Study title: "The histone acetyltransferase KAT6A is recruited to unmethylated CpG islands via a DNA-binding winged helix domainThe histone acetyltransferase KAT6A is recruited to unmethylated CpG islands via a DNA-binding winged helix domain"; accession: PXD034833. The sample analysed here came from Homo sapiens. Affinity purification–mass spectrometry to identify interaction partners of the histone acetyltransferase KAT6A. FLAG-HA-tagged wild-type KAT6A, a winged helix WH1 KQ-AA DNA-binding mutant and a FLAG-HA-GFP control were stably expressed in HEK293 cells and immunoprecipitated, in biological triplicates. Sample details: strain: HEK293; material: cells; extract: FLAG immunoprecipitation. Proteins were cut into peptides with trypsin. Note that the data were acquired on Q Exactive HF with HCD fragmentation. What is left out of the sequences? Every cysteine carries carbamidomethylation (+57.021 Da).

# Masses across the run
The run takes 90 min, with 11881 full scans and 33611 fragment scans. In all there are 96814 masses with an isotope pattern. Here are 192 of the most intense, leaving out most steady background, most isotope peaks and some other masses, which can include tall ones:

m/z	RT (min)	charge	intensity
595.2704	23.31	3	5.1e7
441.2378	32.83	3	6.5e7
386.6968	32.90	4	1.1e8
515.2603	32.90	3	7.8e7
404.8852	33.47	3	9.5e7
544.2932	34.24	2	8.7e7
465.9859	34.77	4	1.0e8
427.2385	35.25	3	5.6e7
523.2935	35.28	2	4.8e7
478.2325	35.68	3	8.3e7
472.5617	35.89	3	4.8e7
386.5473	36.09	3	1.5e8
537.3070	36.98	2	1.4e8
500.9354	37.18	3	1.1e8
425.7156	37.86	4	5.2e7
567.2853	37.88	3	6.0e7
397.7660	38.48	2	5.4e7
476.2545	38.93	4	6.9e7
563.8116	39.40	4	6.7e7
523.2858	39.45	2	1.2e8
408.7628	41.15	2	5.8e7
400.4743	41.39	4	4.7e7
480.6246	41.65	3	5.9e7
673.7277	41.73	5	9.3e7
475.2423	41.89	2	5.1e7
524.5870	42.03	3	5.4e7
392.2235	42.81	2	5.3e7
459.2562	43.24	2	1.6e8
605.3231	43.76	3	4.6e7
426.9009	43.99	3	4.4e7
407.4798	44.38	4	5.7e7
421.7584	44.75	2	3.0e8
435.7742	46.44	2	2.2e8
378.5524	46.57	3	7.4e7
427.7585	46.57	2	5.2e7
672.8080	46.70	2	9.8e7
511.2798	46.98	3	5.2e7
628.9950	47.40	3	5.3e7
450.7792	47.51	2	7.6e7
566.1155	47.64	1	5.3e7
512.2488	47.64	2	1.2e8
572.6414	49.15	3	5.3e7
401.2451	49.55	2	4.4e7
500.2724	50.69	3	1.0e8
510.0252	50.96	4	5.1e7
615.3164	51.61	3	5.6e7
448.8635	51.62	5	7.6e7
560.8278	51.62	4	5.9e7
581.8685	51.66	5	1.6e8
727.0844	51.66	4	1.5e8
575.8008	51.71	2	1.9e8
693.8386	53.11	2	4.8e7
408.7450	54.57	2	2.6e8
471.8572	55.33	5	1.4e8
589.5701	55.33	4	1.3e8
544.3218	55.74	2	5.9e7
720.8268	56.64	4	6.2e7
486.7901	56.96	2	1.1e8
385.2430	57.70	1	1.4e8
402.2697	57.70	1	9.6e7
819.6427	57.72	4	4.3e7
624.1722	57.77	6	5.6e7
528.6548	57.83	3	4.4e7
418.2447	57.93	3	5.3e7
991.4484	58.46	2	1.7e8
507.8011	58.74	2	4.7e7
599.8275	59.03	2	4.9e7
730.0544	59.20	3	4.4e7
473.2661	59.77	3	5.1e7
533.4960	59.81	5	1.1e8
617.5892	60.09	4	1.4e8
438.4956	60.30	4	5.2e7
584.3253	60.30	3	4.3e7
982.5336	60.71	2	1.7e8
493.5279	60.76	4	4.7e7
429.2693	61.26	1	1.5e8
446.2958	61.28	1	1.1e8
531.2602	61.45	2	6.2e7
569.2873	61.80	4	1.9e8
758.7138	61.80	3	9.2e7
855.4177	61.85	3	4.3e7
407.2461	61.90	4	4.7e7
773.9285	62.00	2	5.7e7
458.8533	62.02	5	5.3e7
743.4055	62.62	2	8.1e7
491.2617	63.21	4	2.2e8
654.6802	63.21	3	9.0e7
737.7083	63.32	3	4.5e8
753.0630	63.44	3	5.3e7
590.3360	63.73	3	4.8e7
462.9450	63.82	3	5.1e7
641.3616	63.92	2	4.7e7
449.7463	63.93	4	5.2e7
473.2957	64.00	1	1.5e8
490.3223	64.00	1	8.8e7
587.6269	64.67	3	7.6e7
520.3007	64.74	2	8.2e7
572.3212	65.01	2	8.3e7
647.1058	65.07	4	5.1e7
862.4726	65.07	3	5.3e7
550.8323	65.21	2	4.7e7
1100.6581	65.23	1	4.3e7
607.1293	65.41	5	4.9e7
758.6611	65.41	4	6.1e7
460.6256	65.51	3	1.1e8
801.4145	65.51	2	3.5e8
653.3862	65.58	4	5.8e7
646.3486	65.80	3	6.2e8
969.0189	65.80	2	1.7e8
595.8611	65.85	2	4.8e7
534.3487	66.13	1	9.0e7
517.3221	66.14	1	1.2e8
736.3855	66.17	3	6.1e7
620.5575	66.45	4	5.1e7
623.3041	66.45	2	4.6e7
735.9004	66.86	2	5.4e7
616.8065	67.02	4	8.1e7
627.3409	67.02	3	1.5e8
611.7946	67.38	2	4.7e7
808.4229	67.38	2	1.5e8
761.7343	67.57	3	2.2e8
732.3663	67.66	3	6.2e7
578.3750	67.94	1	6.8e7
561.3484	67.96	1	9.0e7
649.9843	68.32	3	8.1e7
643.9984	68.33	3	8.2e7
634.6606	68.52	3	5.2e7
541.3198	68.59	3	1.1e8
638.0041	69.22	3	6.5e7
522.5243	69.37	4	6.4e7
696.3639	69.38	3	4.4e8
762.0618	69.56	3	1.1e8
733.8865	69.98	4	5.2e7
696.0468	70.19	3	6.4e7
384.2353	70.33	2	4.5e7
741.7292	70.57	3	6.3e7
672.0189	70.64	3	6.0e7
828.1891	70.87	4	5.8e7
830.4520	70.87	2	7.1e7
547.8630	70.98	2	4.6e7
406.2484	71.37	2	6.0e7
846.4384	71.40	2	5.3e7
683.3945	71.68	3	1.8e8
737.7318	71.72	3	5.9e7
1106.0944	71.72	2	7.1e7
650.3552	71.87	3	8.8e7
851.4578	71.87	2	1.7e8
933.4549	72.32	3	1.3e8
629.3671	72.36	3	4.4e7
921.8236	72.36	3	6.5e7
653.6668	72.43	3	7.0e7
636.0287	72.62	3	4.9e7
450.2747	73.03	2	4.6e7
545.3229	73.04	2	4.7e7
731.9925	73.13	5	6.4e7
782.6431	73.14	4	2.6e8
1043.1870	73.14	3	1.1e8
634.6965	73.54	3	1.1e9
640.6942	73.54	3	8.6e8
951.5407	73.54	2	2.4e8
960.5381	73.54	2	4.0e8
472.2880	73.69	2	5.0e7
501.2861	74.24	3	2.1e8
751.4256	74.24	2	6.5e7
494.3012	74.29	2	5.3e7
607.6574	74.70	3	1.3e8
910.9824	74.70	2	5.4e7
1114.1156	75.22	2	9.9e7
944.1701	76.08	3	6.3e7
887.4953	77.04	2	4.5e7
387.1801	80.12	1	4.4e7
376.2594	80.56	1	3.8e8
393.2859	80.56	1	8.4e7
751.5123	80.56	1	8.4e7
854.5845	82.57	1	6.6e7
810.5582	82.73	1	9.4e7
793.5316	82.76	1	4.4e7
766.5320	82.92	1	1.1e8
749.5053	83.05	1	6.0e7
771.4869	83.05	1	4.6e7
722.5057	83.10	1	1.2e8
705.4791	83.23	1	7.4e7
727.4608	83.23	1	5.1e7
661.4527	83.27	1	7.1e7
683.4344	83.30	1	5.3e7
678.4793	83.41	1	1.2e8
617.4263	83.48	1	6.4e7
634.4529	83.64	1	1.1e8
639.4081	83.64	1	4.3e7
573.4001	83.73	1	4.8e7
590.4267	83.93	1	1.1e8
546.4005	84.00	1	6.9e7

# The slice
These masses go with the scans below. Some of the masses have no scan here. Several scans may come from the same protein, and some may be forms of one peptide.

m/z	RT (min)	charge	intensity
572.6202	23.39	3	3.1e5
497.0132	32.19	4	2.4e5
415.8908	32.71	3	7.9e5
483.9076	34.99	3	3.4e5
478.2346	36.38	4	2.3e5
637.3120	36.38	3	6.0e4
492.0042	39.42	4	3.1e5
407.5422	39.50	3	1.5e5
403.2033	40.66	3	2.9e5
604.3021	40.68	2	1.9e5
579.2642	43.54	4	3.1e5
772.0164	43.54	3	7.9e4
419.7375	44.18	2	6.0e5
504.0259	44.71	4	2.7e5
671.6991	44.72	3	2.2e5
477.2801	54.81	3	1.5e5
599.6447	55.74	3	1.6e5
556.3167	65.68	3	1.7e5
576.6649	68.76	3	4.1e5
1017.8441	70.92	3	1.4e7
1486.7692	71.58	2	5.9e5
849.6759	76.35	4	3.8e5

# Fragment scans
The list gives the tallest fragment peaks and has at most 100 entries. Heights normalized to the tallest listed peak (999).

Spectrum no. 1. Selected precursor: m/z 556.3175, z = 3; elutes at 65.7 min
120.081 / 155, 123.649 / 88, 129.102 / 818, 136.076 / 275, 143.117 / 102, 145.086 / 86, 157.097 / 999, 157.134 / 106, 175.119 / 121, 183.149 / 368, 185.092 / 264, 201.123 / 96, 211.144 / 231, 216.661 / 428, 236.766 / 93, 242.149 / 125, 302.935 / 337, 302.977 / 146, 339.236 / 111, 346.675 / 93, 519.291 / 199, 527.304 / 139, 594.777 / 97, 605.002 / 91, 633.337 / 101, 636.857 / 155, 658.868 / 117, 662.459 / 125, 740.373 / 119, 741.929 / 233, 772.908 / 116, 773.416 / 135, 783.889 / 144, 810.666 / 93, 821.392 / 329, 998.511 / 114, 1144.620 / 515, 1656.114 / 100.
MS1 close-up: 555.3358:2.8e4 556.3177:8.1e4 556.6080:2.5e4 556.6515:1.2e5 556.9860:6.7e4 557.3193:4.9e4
Interpreted peaks:
* 519.291 = y4
* 633.337 = y5 +N
* 821.392 = y7 +GM
* 1144.620 = y10 +PLL
* 636.857 = y11 2+ +K
* 741.929 = y13 2+ +PI
* 527.304 = y14 3+ +P
* 185.092 = b2 +SP
* 129.102 = y1-H2O
* 157.097 = a2
* 339.236 = internal-PIK
* 662.459 = internal-PIKPLL
* 120.081 = immonium F
ID: SPPIKPLLGMNPFQK
How sure: 0.90
From: E1A-binding protein p400 (EP400, Q96L91)

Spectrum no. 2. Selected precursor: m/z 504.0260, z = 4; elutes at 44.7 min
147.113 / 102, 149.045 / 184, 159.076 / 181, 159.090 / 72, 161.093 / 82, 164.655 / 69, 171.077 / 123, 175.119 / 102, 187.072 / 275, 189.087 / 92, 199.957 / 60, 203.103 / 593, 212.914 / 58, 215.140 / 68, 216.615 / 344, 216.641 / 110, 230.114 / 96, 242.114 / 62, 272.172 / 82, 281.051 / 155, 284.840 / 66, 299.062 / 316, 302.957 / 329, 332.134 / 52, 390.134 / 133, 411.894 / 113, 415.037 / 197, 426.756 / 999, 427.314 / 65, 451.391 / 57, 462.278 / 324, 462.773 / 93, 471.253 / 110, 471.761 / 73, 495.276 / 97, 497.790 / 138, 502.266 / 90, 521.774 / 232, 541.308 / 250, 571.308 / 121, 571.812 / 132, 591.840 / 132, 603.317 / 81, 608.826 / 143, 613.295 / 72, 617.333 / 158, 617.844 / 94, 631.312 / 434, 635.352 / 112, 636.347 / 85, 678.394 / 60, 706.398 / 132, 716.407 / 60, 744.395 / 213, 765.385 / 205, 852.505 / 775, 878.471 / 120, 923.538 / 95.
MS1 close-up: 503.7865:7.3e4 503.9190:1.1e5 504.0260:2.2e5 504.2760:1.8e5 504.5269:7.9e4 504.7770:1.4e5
Interpreted peaks:
* 147.113 = y1 +K
* 852.505 = y9
* 426.756 = y9 2+
* 284.840 = y9 3+
* 923.538 = y10 +A
* 462.278 = y10 2+
* 497.790 = y11 2+ +A
* 541.308 = y12 2+ +S
* 591.840 = y13 2+ +T
* 635.352 = y14 2+ +S
* 502.266 = b4
* 631.312 = b5 +E
* 744.395 = b6 +I
* 613.295 = b5-H2O
* 603.317 = a5
* 230.114 = internal-SAA
* 390.134 = internal-MEE
ID: KLMEEISTSAAPAARPAAAK
How sure: 0.90
From: E1A-binding protein p400 (EP400, Q96L91)

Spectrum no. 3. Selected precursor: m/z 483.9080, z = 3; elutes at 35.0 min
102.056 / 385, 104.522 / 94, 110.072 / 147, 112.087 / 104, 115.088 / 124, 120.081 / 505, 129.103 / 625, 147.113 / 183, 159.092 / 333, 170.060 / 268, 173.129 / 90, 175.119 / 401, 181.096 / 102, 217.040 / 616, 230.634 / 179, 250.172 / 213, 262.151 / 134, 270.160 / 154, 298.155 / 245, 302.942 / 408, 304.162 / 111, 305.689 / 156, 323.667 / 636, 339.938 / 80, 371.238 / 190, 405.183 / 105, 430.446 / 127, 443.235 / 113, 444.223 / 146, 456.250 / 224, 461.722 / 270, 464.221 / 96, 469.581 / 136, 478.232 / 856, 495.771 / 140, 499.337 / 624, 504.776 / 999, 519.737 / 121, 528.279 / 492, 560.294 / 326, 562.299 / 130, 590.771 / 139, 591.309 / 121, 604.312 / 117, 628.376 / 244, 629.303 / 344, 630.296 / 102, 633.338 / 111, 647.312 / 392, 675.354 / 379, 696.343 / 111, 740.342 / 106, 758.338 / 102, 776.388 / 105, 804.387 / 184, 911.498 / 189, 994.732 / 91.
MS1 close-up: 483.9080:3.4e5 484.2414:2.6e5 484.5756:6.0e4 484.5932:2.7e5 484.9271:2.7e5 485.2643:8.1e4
Interpreted peaks:
* 175.119 = y1 +R
* 304.162 = y2 +E
* 230.634 = y3 2+ +R
* 323.667 = y5 2+ +GE
* 461.722 = y7 2+ +FE
* 590.771 = y9 2+ +EE
* 647.312 = y10 2+ +L
* 528.279 = b4
* 675.354 = b5 +F
* 804.387 = b6 +E
* 443.235 = y3-NH3
* 629.303 = y5-NH3
* 758.338 = y6-NH3
* 371.238 = a3
* 478.232 = precursor-NH3 3+
* 102.056 = immonium E
* 112.087 = immonium R-NH3
* 120.081 = immonium F
ID: RLEEFEGERER
How sure: 0.99
From: Golgin subfamily A member 3 (GOLGA3, Q08378)
Probably mixed in: WKEPPGEEPVRK, charge 3, m/z 484.59; its peaks: y1 147.113, b3 444.223, y4 499.337, y5 628.376, y8 911.498

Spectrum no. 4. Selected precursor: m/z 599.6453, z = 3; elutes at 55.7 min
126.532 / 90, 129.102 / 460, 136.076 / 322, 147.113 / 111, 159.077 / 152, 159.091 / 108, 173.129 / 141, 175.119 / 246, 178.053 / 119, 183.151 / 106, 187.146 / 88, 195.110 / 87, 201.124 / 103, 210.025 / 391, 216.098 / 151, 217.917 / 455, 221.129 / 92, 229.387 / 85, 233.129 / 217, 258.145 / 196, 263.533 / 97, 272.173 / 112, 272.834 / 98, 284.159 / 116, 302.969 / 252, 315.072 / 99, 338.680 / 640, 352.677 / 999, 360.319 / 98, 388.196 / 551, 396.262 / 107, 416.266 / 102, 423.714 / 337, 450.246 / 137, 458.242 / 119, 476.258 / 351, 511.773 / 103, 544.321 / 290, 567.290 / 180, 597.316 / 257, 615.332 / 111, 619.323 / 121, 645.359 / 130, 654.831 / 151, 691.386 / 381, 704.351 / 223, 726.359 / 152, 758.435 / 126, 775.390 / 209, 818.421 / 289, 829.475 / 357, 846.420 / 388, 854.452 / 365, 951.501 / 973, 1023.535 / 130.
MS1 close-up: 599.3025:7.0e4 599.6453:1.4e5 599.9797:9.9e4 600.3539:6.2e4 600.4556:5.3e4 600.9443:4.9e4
Interpreted peaks:
* 175.119 = y1 +R
* 416.266 = y3 +QL
* 544.321 = y4 +Q
* 691.386 = y5 +F
* 854.452 = y6 +Y
* 951.501 = y7 +P
* 476.258 = y7 2+
* 511.773 = y8 2+ +A
* 567.290 = b5
* 704.351 = b6 +H
* 352.677 = b6 2+
* 775.390 = b7 +A
* 388.196 = b7 2+
* 846.420 = b8 +A
* 423.714 = b8 2+
* 136.076 = immonium Y
ID: (pyro)-QGLREHAAPYFQQLR
How sure: 0.99
From: E1A-binding protein p400 (EP400, Q96L91)

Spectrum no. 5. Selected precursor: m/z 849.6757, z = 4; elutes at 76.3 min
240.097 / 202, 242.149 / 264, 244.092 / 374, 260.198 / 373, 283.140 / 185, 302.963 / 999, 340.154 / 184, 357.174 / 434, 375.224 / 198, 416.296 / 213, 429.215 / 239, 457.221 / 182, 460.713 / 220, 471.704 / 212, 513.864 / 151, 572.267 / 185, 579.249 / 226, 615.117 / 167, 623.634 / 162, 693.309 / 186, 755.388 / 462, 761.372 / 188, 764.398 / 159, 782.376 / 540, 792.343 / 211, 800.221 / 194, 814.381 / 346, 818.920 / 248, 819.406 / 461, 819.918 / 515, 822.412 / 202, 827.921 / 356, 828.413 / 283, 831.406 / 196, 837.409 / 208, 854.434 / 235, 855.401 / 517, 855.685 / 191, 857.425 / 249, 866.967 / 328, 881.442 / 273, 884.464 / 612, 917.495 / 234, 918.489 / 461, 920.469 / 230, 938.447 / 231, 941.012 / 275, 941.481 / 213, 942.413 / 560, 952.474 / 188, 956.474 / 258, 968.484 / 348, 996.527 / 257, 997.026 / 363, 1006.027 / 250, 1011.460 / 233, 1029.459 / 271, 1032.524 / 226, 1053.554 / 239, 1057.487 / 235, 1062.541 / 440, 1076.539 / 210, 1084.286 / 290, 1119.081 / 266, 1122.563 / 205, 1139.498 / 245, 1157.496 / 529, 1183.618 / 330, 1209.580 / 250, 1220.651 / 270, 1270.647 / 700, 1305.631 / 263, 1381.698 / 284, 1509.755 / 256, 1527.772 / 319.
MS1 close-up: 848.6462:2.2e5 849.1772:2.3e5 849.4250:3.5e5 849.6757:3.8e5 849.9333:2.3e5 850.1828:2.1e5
Interpreted peaks:
* 260.198 = y2 +LK
* 375.224 = y3 +D
* 1183.618 = y10
* 1270.647 = y11 +S
* 827.921 = y14 2+ +QQQ
* 884.464 = y15 2+ +L
* 941.012 = y16 2+ +L
* 1062.541 = y18 2+ +DQ
* 1119.081 = y19 2+ +L
* 457.221 = b4
* 782.376 = b7 +PDL
* 942.413 = b8 +C
* 471.704 = b8 2+
* 1029.459 = b9 +S
* 1157.496 = b10 +Q
* 579.249 = b10 2+
* 693.309 = b12 2+ +LD
* 1381.698 = y12-NH3
* 1509.755 = y13-NH3
* 755.388 = y13-NH3 2+
* 818.920 = y14-H2O 2+
* 819.406 = y14-NH3 2+
* 996.527 = y17-NH3 2+
* 1053.554 = y18-H2O 2+
* 1139.498 = b10-H2O
* 357.174 = internal-QLD
* 997.026 = y17-NH3 2+ isotope
ID: TAFHPDLCSQLDQLLQQQSGEFSFLKDLK isolated at M+2
How sure: 0.99
From: Chromatin assembly factor 1 subunit A (CHAF1A, Q13111)

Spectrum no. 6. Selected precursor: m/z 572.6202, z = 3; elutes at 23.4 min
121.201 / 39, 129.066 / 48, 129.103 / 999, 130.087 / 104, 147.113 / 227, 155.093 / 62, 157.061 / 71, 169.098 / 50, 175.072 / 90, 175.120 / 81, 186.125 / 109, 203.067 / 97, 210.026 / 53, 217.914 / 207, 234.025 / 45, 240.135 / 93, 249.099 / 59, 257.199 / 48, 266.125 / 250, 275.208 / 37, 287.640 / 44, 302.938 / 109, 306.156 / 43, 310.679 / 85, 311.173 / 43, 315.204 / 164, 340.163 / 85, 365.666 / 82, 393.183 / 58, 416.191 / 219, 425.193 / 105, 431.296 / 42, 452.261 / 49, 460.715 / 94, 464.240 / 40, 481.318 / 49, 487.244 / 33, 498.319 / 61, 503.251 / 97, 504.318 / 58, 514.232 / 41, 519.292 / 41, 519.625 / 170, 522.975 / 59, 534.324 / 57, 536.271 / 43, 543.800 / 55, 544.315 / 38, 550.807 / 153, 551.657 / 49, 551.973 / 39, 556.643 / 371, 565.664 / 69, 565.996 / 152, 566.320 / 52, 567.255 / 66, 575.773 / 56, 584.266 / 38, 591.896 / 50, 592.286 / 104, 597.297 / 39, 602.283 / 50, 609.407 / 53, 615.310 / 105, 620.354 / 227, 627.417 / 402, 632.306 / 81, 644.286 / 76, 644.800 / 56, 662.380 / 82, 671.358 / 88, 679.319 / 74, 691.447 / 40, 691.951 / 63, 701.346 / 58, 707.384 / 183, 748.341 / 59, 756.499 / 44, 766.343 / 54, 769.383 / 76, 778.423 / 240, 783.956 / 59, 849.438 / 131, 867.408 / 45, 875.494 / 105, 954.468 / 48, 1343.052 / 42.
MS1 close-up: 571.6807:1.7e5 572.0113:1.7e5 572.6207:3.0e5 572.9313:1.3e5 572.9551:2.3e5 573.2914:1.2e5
Interpreted peaks:
* 147.113 = y1 +K
* 315.204 = y3 +PA
* 452.261 = y4 +H
* 620.354 = y6 +PA
* 310.679 = y6 2+
* 707.384 = y7 +S
* 778.423 = y8 +A
* 266.125 = b2 +HQ
* 592.286 = b6
* 679.319 = b7 +S
* 340.163 = b7 2+
* 766.343 = b8 +S
* 867.408 = b9 +T
* 129.103 = y1-H2O
* 130.087 = y1-NH3
* 249.099 = b2-NH3
* 287.640 = b6-H2O 2+
* 748.341 = b8-H2O
* 425.193 = b9-H2O 2+
* 460.715 = b10-H2O 2+
* 306.156 = internal-PAH
ID: HQPASASSTAASPAHPAK
How sure: 0.99
From: E1A-binding protein p400 (EP400, Q96L91)
Probably mixed in: SDEKAAVAGKKPVVGKK, charge 3, m/z 571.34; its peaks: b2 203.067, y2 275.208, y4 431.296, b6 602.283, y6 627.417, b7 701.346

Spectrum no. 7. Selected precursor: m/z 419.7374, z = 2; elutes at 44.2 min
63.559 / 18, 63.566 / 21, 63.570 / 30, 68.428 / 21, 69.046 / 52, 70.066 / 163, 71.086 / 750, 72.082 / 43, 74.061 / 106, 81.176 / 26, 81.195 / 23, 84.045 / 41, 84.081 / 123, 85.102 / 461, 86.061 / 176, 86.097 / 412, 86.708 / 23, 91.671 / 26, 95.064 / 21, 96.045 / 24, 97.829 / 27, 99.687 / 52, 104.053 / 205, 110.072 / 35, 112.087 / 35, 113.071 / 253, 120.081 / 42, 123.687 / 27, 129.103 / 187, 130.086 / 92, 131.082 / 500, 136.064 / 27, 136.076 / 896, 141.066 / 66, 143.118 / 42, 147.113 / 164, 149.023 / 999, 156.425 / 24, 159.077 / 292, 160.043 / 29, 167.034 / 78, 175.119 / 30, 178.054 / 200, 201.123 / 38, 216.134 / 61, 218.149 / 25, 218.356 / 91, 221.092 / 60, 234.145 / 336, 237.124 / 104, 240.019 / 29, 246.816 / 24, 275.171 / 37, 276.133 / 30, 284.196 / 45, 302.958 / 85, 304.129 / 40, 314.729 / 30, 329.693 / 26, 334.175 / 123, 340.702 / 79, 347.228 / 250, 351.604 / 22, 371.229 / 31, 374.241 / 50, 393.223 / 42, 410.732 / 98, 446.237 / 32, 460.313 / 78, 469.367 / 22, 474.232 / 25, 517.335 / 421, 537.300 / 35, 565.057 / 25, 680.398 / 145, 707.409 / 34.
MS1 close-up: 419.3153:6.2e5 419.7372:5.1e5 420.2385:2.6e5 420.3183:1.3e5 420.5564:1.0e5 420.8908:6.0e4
Interpreted peaks:
* 147.113 = y1 +K
* 234.145 = y2 +S
* 347.228 = y3 +L
* 460.313 = y4 +I
* 517.335 = y5 +G
* 680.398 = y6 +Y
* 340.702 = y6 2+
* 159.077 = b2 +GT
* 129.103 = y1-H2O
* 130.086 = y1-NH3
* 216.134 = y2-H2O
* 141.066 = b2-H2O
* 304.129 = b3-H2O
* 474.232 = b5-H2O
* 131.082 = a2
* 410.732 = precursor-H2O 2+
* 201.123 = internal-LS
* 221.092 = internal-YG
* 284.196 = internal-GIL
* 334.175 = internal-YGI
* 371.229 = internal-GILS
* 74.061 = immonium T
* 84.081 = immonium K-NH3
* 86.097 = immonium L/I
* 136.076 = immonium Y
ID: GTYGILSK
How sure: 0.99
From: Golgin subfamily A member 3 (GOLGA3, Q08378)

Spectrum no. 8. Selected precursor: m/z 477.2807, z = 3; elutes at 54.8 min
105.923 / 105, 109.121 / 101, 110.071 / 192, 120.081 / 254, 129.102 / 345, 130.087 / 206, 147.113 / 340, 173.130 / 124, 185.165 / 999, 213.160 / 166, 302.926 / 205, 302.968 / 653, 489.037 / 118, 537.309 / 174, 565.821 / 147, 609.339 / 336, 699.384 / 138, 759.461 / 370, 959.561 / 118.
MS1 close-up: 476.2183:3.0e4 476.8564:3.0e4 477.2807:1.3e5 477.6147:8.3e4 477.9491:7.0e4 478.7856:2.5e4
Interpreted peaks:
* 147.113 = y1 +K
* 759.461 = y6
* 959.561 = y8 +SI
* 537.309 = y9 2+ +N
* 565.821 = y10 2+ +G
* 609.339 = y11 2+ +S
* 213.160 = b2 +LV
* 129.102 = y1-H2O
* 130.087 = y1-NH3
* 185.165 = a2
ID: LVSGNSIEEKLLK
How sure: 0.99
From: E1A-binding protein p400 (EP400, Q96L91)

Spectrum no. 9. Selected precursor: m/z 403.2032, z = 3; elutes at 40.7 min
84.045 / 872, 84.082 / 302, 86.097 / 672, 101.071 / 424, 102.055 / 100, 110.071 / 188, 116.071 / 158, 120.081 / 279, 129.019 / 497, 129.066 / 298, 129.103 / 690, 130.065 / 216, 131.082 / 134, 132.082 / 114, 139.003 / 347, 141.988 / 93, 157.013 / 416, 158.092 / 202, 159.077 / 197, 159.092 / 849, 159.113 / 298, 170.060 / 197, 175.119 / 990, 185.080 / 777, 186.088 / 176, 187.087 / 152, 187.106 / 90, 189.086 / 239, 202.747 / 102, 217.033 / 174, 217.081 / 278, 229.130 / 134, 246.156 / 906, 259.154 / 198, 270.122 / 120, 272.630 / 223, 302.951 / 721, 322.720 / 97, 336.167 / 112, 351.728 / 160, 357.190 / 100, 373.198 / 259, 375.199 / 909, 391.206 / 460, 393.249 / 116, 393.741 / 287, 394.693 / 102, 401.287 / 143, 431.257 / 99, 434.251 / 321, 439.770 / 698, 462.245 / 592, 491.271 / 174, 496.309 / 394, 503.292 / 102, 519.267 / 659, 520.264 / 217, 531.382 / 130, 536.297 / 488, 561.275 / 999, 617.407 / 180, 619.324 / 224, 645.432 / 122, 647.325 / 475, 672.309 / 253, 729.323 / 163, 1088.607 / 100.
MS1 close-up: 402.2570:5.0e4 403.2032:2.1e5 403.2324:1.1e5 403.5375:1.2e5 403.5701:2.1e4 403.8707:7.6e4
Interpreted peaks:
* 175.119 = y1 +R
* 246.156 = y2 +A
* 375.199 = y3 +E
* 561.275 = y4 +W
* 391.206 = b3 +RFS
* 462.245 = b4 +A
* 519.267 = b5 +G
* 647.325 = b6 +Q
* 158.092 = y1-NH3
* 229.130 = y2-NH3
* 357.190 = y3-H2O
* 272.630 = y4-NH3 2+
* 672.309 = y5-NH3
* 336.167 = y5-H2O 2+
* 373.198 = b3-H2O
* 434.251 = a4
* 491.271 = a5
* 84.045 = immonium E-H2O
* 101.071 = immonium Q
* 102.055 = immonium E
* 120.081 = immonium F
* 159.092 = immonium W
ID: RFSAGQWEAR
How sure: 0.99
From: Ribosomal biogenesis protein LAS1L (LAS1L, Q9Y4W2)

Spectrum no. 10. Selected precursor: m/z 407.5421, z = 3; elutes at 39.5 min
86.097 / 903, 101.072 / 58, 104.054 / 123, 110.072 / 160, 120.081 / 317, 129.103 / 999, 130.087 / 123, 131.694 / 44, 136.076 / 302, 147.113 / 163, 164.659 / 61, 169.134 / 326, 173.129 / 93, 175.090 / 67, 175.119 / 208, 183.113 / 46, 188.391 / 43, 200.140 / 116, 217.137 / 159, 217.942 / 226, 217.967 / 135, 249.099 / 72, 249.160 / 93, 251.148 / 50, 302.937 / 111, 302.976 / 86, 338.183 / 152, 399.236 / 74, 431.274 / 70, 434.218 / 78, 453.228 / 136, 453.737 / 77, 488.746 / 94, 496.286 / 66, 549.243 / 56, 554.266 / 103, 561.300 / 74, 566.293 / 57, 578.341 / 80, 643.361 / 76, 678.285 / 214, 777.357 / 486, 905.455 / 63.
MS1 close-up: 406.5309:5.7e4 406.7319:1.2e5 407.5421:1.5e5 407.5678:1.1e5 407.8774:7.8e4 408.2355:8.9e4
Interpreted peaks:
* 175.119 = y1 +R
* 434.218 = y3 +MQ
* 549.243 = y4 +D
* 678.285 = y5 +E
* 777.357 = y6 +V
* 905.455 = y7 +K
* 453.228 = y7 2+
* 488.746 = y8 2+ +A
* 554.266 = y9 2+ +M
* 217.137 = a2
* 86.097 = immonium L/I
* 101.072 = immonium Q
* 104.054 = immonium M
ID: LMAKVEDMQR
How sure: 0.99
From: Golgin subfamily A member 3 (GOLGA3, Q08378)

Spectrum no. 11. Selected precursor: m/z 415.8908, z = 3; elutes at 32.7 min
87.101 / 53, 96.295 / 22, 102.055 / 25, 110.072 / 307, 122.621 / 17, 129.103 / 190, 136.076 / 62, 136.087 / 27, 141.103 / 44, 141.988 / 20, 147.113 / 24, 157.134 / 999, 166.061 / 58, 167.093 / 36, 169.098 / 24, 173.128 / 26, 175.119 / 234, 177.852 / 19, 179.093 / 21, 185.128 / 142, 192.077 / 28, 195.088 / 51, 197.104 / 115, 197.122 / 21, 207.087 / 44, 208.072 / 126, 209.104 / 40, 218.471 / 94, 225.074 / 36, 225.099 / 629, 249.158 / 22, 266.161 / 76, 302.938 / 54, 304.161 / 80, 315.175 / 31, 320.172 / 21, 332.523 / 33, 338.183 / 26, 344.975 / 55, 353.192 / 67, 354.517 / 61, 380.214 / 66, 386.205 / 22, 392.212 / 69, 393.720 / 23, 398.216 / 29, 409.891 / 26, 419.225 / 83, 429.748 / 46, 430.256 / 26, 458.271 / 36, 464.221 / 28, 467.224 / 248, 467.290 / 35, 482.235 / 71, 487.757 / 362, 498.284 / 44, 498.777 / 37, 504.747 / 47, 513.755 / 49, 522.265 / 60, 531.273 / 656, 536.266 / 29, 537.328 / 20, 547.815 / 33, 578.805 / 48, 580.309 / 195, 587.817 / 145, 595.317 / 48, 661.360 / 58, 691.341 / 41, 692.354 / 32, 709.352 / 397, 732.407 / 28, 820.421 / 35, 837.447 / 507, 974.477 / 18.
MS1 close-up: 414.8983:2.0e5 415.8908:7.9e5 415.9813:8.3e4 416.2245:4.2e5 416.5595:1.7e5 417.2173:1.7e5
Interpreted peaks:
* 175.119 = y1 +R
* 304.161 = y2 +E
* 467.224 = y3 +Y
* 580.309 = y4 +L
* 709.352 = y5 +E
* 837.447 = y6 +K
* 419.225 = y6 2+
* 487.757 = y7 2+ +H
* 531.273 = y8 2+ +S
* 354.517 = y8 3+
* 587.817 = y9 2+ +L
* 392.212 = y9 3+
* 185.128 = b2 +AL
* 691.341 = y5-H2O
* 820.421 = y6-NH3
* 522.265 = y8-H2O 2+
* 578.805 = y9-H2O 2+
* 157.134 = a2
* 409.891 = precursor-H2O 3+
* 197.104 = internal-SH-CO
* 207.087 = internal-SH-H2O
* 225.099 = internal-SH
* 266.161 = internal-HK
* 320.172 = internal-LSH-H2O
* 338.183 = internal-LSH
* 353.192 = internal-SHK
* 482.235 = internal-SHKE
* 102.055 = immonium E
* 110.072 = immonium H
* 136.076 = immonium Y
ID: ALSHKELYER
How sure: 0.99
From: Ribosomal biogenesis protein LAS1L (LAS1L, Q9Y4W2)

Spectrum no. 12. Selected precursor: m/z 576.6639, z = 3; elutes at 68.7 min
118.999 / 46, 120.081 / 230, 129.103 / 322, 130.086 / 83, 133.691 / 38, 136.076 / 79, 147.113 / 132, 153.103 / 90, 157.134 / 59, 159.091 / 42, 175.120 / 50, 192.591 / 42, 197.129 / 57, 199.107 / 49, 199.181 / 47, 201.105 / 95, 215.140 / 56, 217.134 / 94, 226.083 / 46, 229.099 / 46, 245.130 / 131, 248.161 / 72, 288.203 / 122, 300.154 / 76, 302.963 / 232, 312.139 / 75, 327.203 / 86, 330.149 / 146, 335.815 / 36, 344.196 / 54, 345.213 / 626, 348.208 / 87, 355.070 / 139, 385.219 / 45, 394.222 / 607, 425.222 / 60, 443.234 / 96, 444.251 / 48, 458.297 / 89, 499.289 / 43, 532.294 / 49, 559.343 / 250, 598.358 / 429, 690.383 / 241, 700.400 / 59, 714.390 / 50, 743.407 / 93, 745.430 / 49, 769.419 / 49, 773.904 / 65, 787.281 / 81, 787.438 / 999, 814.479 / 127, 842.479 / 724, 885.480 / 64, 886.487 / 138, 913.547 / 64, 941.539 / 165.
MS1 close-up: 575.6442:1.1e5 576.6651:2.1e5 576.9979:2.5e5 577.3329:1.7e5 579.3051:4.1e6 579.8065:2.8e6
Interpreted peaks:
* 147.113 = y1 +K
* 248.161 = y2 +T
* 345.213 = y3 +P
* 458.297 = y4 +L
* 559.343 = y5 +T
* 690.383 = y6 +M
* 787.438 = y7 +P
* 394.222 = y7 2+
* 499.289 = b5
* 598.358 = b6 +V
* 348.208 = b7 2+ +P
* 842.479 = b8 +F
* 941.539 = b9 +V
* 129.103 = y1-H2O
* 130.086 = y1-NH3
* 327.203 = y3-H2O
* 769.419 = y7-H2O
* 385.219 = y7-H2O 2+
* 814.479 = a8
* 913.547 = a9
* 197.129 = internal-VP
* 199.107 = internal-PT
* 201.105 = internal-PM-CO
* 215.140 = internal-TL
* 217.134 = internal-PF-CO
* 229.099 = internal-PM
* 245.130 = internal-PF
* 300.154 = internal-GLE
* 312.139 = internal-PMT-H2O
* 330.149 = internal-PMT
* 344.196 = internal-VPF
* 443.234 = internal-PMTL
* 120.081 = immonium F
ID: AKGLEVPFVPMTLPTK
How sure: 0.99
From: Phosphorylase b kinase regulatory subunit alpha, liver isoform (PHKA2, P46019)

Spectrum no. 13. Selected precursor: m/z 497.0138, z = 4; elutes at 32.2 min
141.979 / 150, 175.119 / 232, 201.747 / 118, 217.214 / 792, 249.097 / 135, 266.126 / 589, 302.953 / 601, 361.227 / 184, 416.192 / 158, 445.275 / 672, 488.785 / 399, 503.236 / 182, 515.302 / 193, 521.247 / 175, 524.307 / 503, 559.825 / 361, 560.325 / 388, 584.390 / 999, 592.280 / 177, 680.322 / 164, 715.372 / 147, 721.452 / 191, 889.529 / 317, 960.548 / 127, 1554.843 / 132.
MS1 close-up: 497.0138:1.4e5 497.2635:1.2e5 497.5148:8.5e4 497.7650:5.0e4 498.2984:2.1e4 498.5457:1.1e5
Relative to scan 6, the neutral mass is about 269.19 Da heavier. The peaks in common include that scan's b2 and b6. Shifted by that mass, divided by the ion's charge: that scan's y3 to 584.390 (y5 here), y4 to 721.452 (y6 here), y6 to 889.529 (y8 here), y6 2+ to 445.275 (y8 2+ here).
Interpreted peaks:
* 175.119 = y1 +R
* 584.390 = y5
* 721.452 = y6 +H
* 361.227 = y6 2+
* 889.529 = y8 +PA
* 445.275 = y8 2+
* 488.785 = y9 2+ +S
* 524.307 = y10 2+ +A
* 559.825 = y11 2+ +A
* 266.126 = b2 +HQ
* 521.247 = b5 +PAS
* 592.280 = b6 +A
* 515.302 = y10-H2O 2+
* 249.097 = b2-NH3
* 503.236 = b5-H2O
* 560.325 = y11 2+ isotope
ID: HQPASASSTAASPAHPAKLR
How sure: 0.99
From: E1A-binding protein p400 (EP400, Q96L91)

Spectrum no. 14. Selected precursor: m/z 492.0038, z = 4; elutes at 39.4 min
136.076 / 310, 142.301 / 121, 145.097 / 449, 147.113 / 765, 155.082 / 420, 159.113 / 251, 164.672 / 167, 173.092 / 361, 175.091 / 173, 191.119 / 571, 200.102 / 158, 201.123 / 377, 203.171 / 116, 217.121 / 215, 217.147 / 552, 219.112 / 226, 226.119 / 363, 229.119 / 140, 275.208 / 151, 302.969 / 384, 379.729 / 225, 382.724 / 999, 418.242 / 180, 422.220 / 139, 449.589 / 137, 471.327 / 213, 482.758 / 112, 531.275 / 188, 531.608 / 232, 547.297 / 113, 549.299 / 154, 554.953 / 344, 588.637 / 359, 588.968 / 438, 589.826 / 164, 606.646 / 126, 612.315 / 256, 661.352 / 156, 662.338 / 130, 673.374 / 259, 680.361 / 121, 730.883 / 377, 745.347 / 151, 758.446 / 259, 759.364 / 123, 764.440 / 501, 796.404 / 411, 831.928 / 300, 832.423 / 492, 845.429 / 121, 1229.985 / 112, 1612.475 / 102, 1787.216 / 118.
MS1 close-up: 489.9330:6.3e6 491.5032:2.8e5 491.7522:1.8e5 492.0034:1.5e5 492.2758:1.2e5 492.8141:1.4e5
Interpreted peaks:
* 147.113 = y1 +K
* 275.208 = y2 +K
* 471.327 = y4 +PV
* 673.374 = y11 2+
* 730.883 = y12 2+ +D
* 796.404 = y13 2+ +M
* 531.275 = y13 3+
* 831.928 = y14 2+ +A
* 554.953 = y14 3+
* 588.637 = y15 3+ +T
* 612.315 = y16 3+ +A
* 200.102 = b3 +GAA
* 531.608 = y13 3+ isotope
* 588.968 = y15 3+ isotope
* 832.423 = y14 2+ isotope
ID: GAATAMDCKDRPAFPVKK isolated at M+2
How sure: 0.99
From: Chromatin assembly factor 1 subunit A (CHAF1A, Q13111)

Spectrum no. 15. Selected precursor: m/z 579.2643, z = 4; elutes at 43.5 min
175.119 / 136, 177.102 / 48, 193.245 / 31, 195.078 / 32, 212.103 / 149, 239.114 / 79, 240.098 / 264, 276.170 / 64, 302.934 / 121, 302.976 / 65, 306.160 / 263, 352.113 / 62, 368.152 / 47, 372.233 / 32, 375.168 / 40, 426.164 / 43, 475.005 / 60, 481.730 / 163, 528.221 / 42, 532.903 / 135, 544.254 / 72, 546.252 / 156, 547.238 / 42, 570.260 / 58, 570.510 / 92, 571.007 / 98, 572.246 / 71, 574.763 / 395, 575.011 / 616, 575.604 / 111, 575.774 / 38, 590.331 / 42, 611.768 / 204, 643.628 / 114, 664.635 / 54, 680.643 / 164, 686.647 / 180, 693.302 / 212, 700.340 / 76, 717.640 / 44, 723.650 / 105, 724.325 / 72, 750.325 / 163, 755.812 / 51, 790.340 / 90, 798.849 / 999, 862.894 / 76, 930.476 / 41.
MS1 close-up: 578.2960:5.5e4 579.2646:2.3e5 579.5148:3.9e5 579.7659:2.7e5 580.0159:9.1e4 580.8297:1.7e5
Interpreted peaks:
* 175.119 = y1 +R
* 306.160 = y2 +M
* 481.730 = y7 2+
* 546.252 = y8 2+ +E
* 611.768 = y9 2+ +M
* 693.302 = y10 2+ +Y
* 750.325 = y11 2+ +N
* 798.849 = y12 2+ +P
* 532.903 = y12 3+
* 862.894 = y13 2+ +K
* 575.604 = y13 3+
* 643.628 = y15 3+ +GF
* 686.647 = y16 3+ +E
* 790.340 = y12-NH3 2+
* 239.114 = b2-H2O
* 240.098 = b2-NH3
* 368.152 = b3-H2O
* 426.164 = b4-NH3
* 572.246 = b5-H2O
* 700.340 = b6-H2O
* 574.763 = precursor-H2O 4+
* 575.011 = precursor-NH3 4+
* 212.103 = internal-PN
* 276.170 = internal-FK
* 375.168 = internal-PNY
ID: QQEGFKPNYMENREQEMR
How sure: 0.99
From: Paraspeckle component 1 (PSPC1, Q8WXF1)

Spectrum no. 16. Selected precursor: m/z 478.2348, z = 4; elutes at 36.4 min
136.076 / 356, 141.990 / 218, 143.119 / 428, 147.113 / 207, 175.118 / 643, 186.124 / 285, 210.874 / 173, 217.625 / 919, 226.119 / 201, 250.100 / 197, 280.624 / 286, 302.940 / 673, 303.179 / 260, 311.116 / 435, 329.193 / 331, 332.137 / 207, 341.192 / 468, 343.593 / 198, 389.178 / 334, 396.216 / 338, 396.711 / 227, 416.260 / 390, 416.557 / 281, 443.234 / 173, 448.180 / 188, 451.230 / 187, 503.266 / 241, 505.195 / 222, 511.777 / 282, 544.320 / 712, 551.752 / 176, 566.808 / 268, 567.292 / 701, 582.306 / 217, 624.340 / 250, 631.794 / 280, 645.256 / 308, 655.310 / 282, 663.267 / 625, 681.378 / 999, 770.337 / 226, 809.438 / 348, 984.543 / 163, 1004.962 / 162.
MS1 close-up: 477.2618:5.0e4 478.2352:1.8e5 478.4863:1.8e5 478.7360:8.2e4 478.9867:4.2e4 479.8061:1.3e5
Interpreted peaks:
* 175.118 = y1 +R
* 303.179 = y2 +Q
* 416.260 = y3 +L
* 544.320 = y4 +Q
* 681.378 = y5 +H
* 341.192 = y5 2+
* 809.438 = y6 +Q
* 511.777 = y8 2+ +NV
* 624.340 = y10 2+ +PQ
* 416.557 = y10 3+
* 311.116 = b2 +(ac)-MH
* 448.180 = b3 +H
* 505.195 = b4 +G
* 663.267 = b6 +TG
* 332.137 = b6 2+
* 396.711 = y6-NH3 2+
* 503.266 = y8-NH3 2+
* 567.292 = y9-NH3 2+
* 645.256 = b6-H2O
* 226.119 = internal-PQ
ID: (ac)-MHHGTGPQNVQHQLQR
How sure: 0.99
From: E1A-binding protein p400 (EP400, Q96L91)

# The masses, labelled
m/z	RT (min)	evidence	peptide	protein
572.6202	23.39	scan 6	HQPASASSTAASPAHPAK	EP400
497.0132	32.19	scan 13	HQPASASSTAASPAHPAKLR	EP400
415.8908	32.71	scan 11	ALSHKELYER	LAS1L
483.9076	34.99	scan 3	RLEEFEGERER	GOLGA3
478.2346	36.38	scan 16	(ac)-MHHGTGPQNVQHQLQR	EP400
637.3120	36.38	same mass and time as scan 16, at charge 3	(ac)-MHHGTGPQNVQHQLQR	EP400
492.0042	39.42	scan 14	GAATAMDCKDRPAFPVKK isolated at M+2	CHAF1A
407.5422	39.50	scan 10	LMAKVEDMQR	GOLGA3
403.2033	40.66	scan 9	RFSAGQWEAR	LAS1L
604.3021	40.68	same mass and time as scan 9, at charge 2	RFSAGQWEAR	LAS1L
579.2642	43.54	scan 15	QQEGFKPNYMENREQEMR	PSPC1
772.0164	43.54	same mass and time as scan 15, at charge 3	QQEGFKPNYMENREQEMR	PSPC1
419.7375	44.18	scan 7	GTYGILSK	GOLGA3
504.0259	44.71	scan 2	KLMEEISTSAAPAARPAAAK	EP400
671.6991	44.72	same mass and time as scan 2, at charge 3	KLMEEISTSAAPAARPAAAK	EP400
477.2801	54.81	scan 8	LVSGNSIEEKLLK	EP400
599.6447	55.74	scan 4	(pyro)-QGLREHAAPYFQQLR	EP400
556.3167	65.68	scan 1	SPPIKPLLGMNPFQK	EP400
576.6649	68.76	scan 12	AKGLEVPFVPMTLPTK	PHKA2
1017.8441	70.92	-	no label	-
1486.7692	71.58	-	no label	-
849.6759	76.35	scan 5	TAFHPDLCSQLDQLLQQQSGEFSFLKDLK isolated at M+2	CHAF1A

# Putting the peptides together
- Scans 1, 2, 4, 6, 8, 13 and 16: 7 peptides of E1A-binding protein p400 (EP400, Q96L91). These scans cover residues 1-16, 1438-1457, 1536-1555, 1863-1877, 2021-2033 and 2476-2490 of its 3159 residues.
- Scans 3, 7 and 10: 3 peptides of Golgin subfamily A member 3 (GOLGA3, Q08378). These scans cover residues 327-334, 515-524 and 673-683 of its 1498 residues.
- Scans 5 and 14: 2 peptides of Chromatin assembly factor 1 subunit A (CHAF1A, Q13111). These scans cover residues 14-31 and 485-513 of its 956 residues.
- Scans 9 and 11: 2 peptides of Ribosomal biogenesis protein LAS1L (LAS1L, Q9Y4W2). These scans cover residues 259-268 and 439-448 of its 734 residues.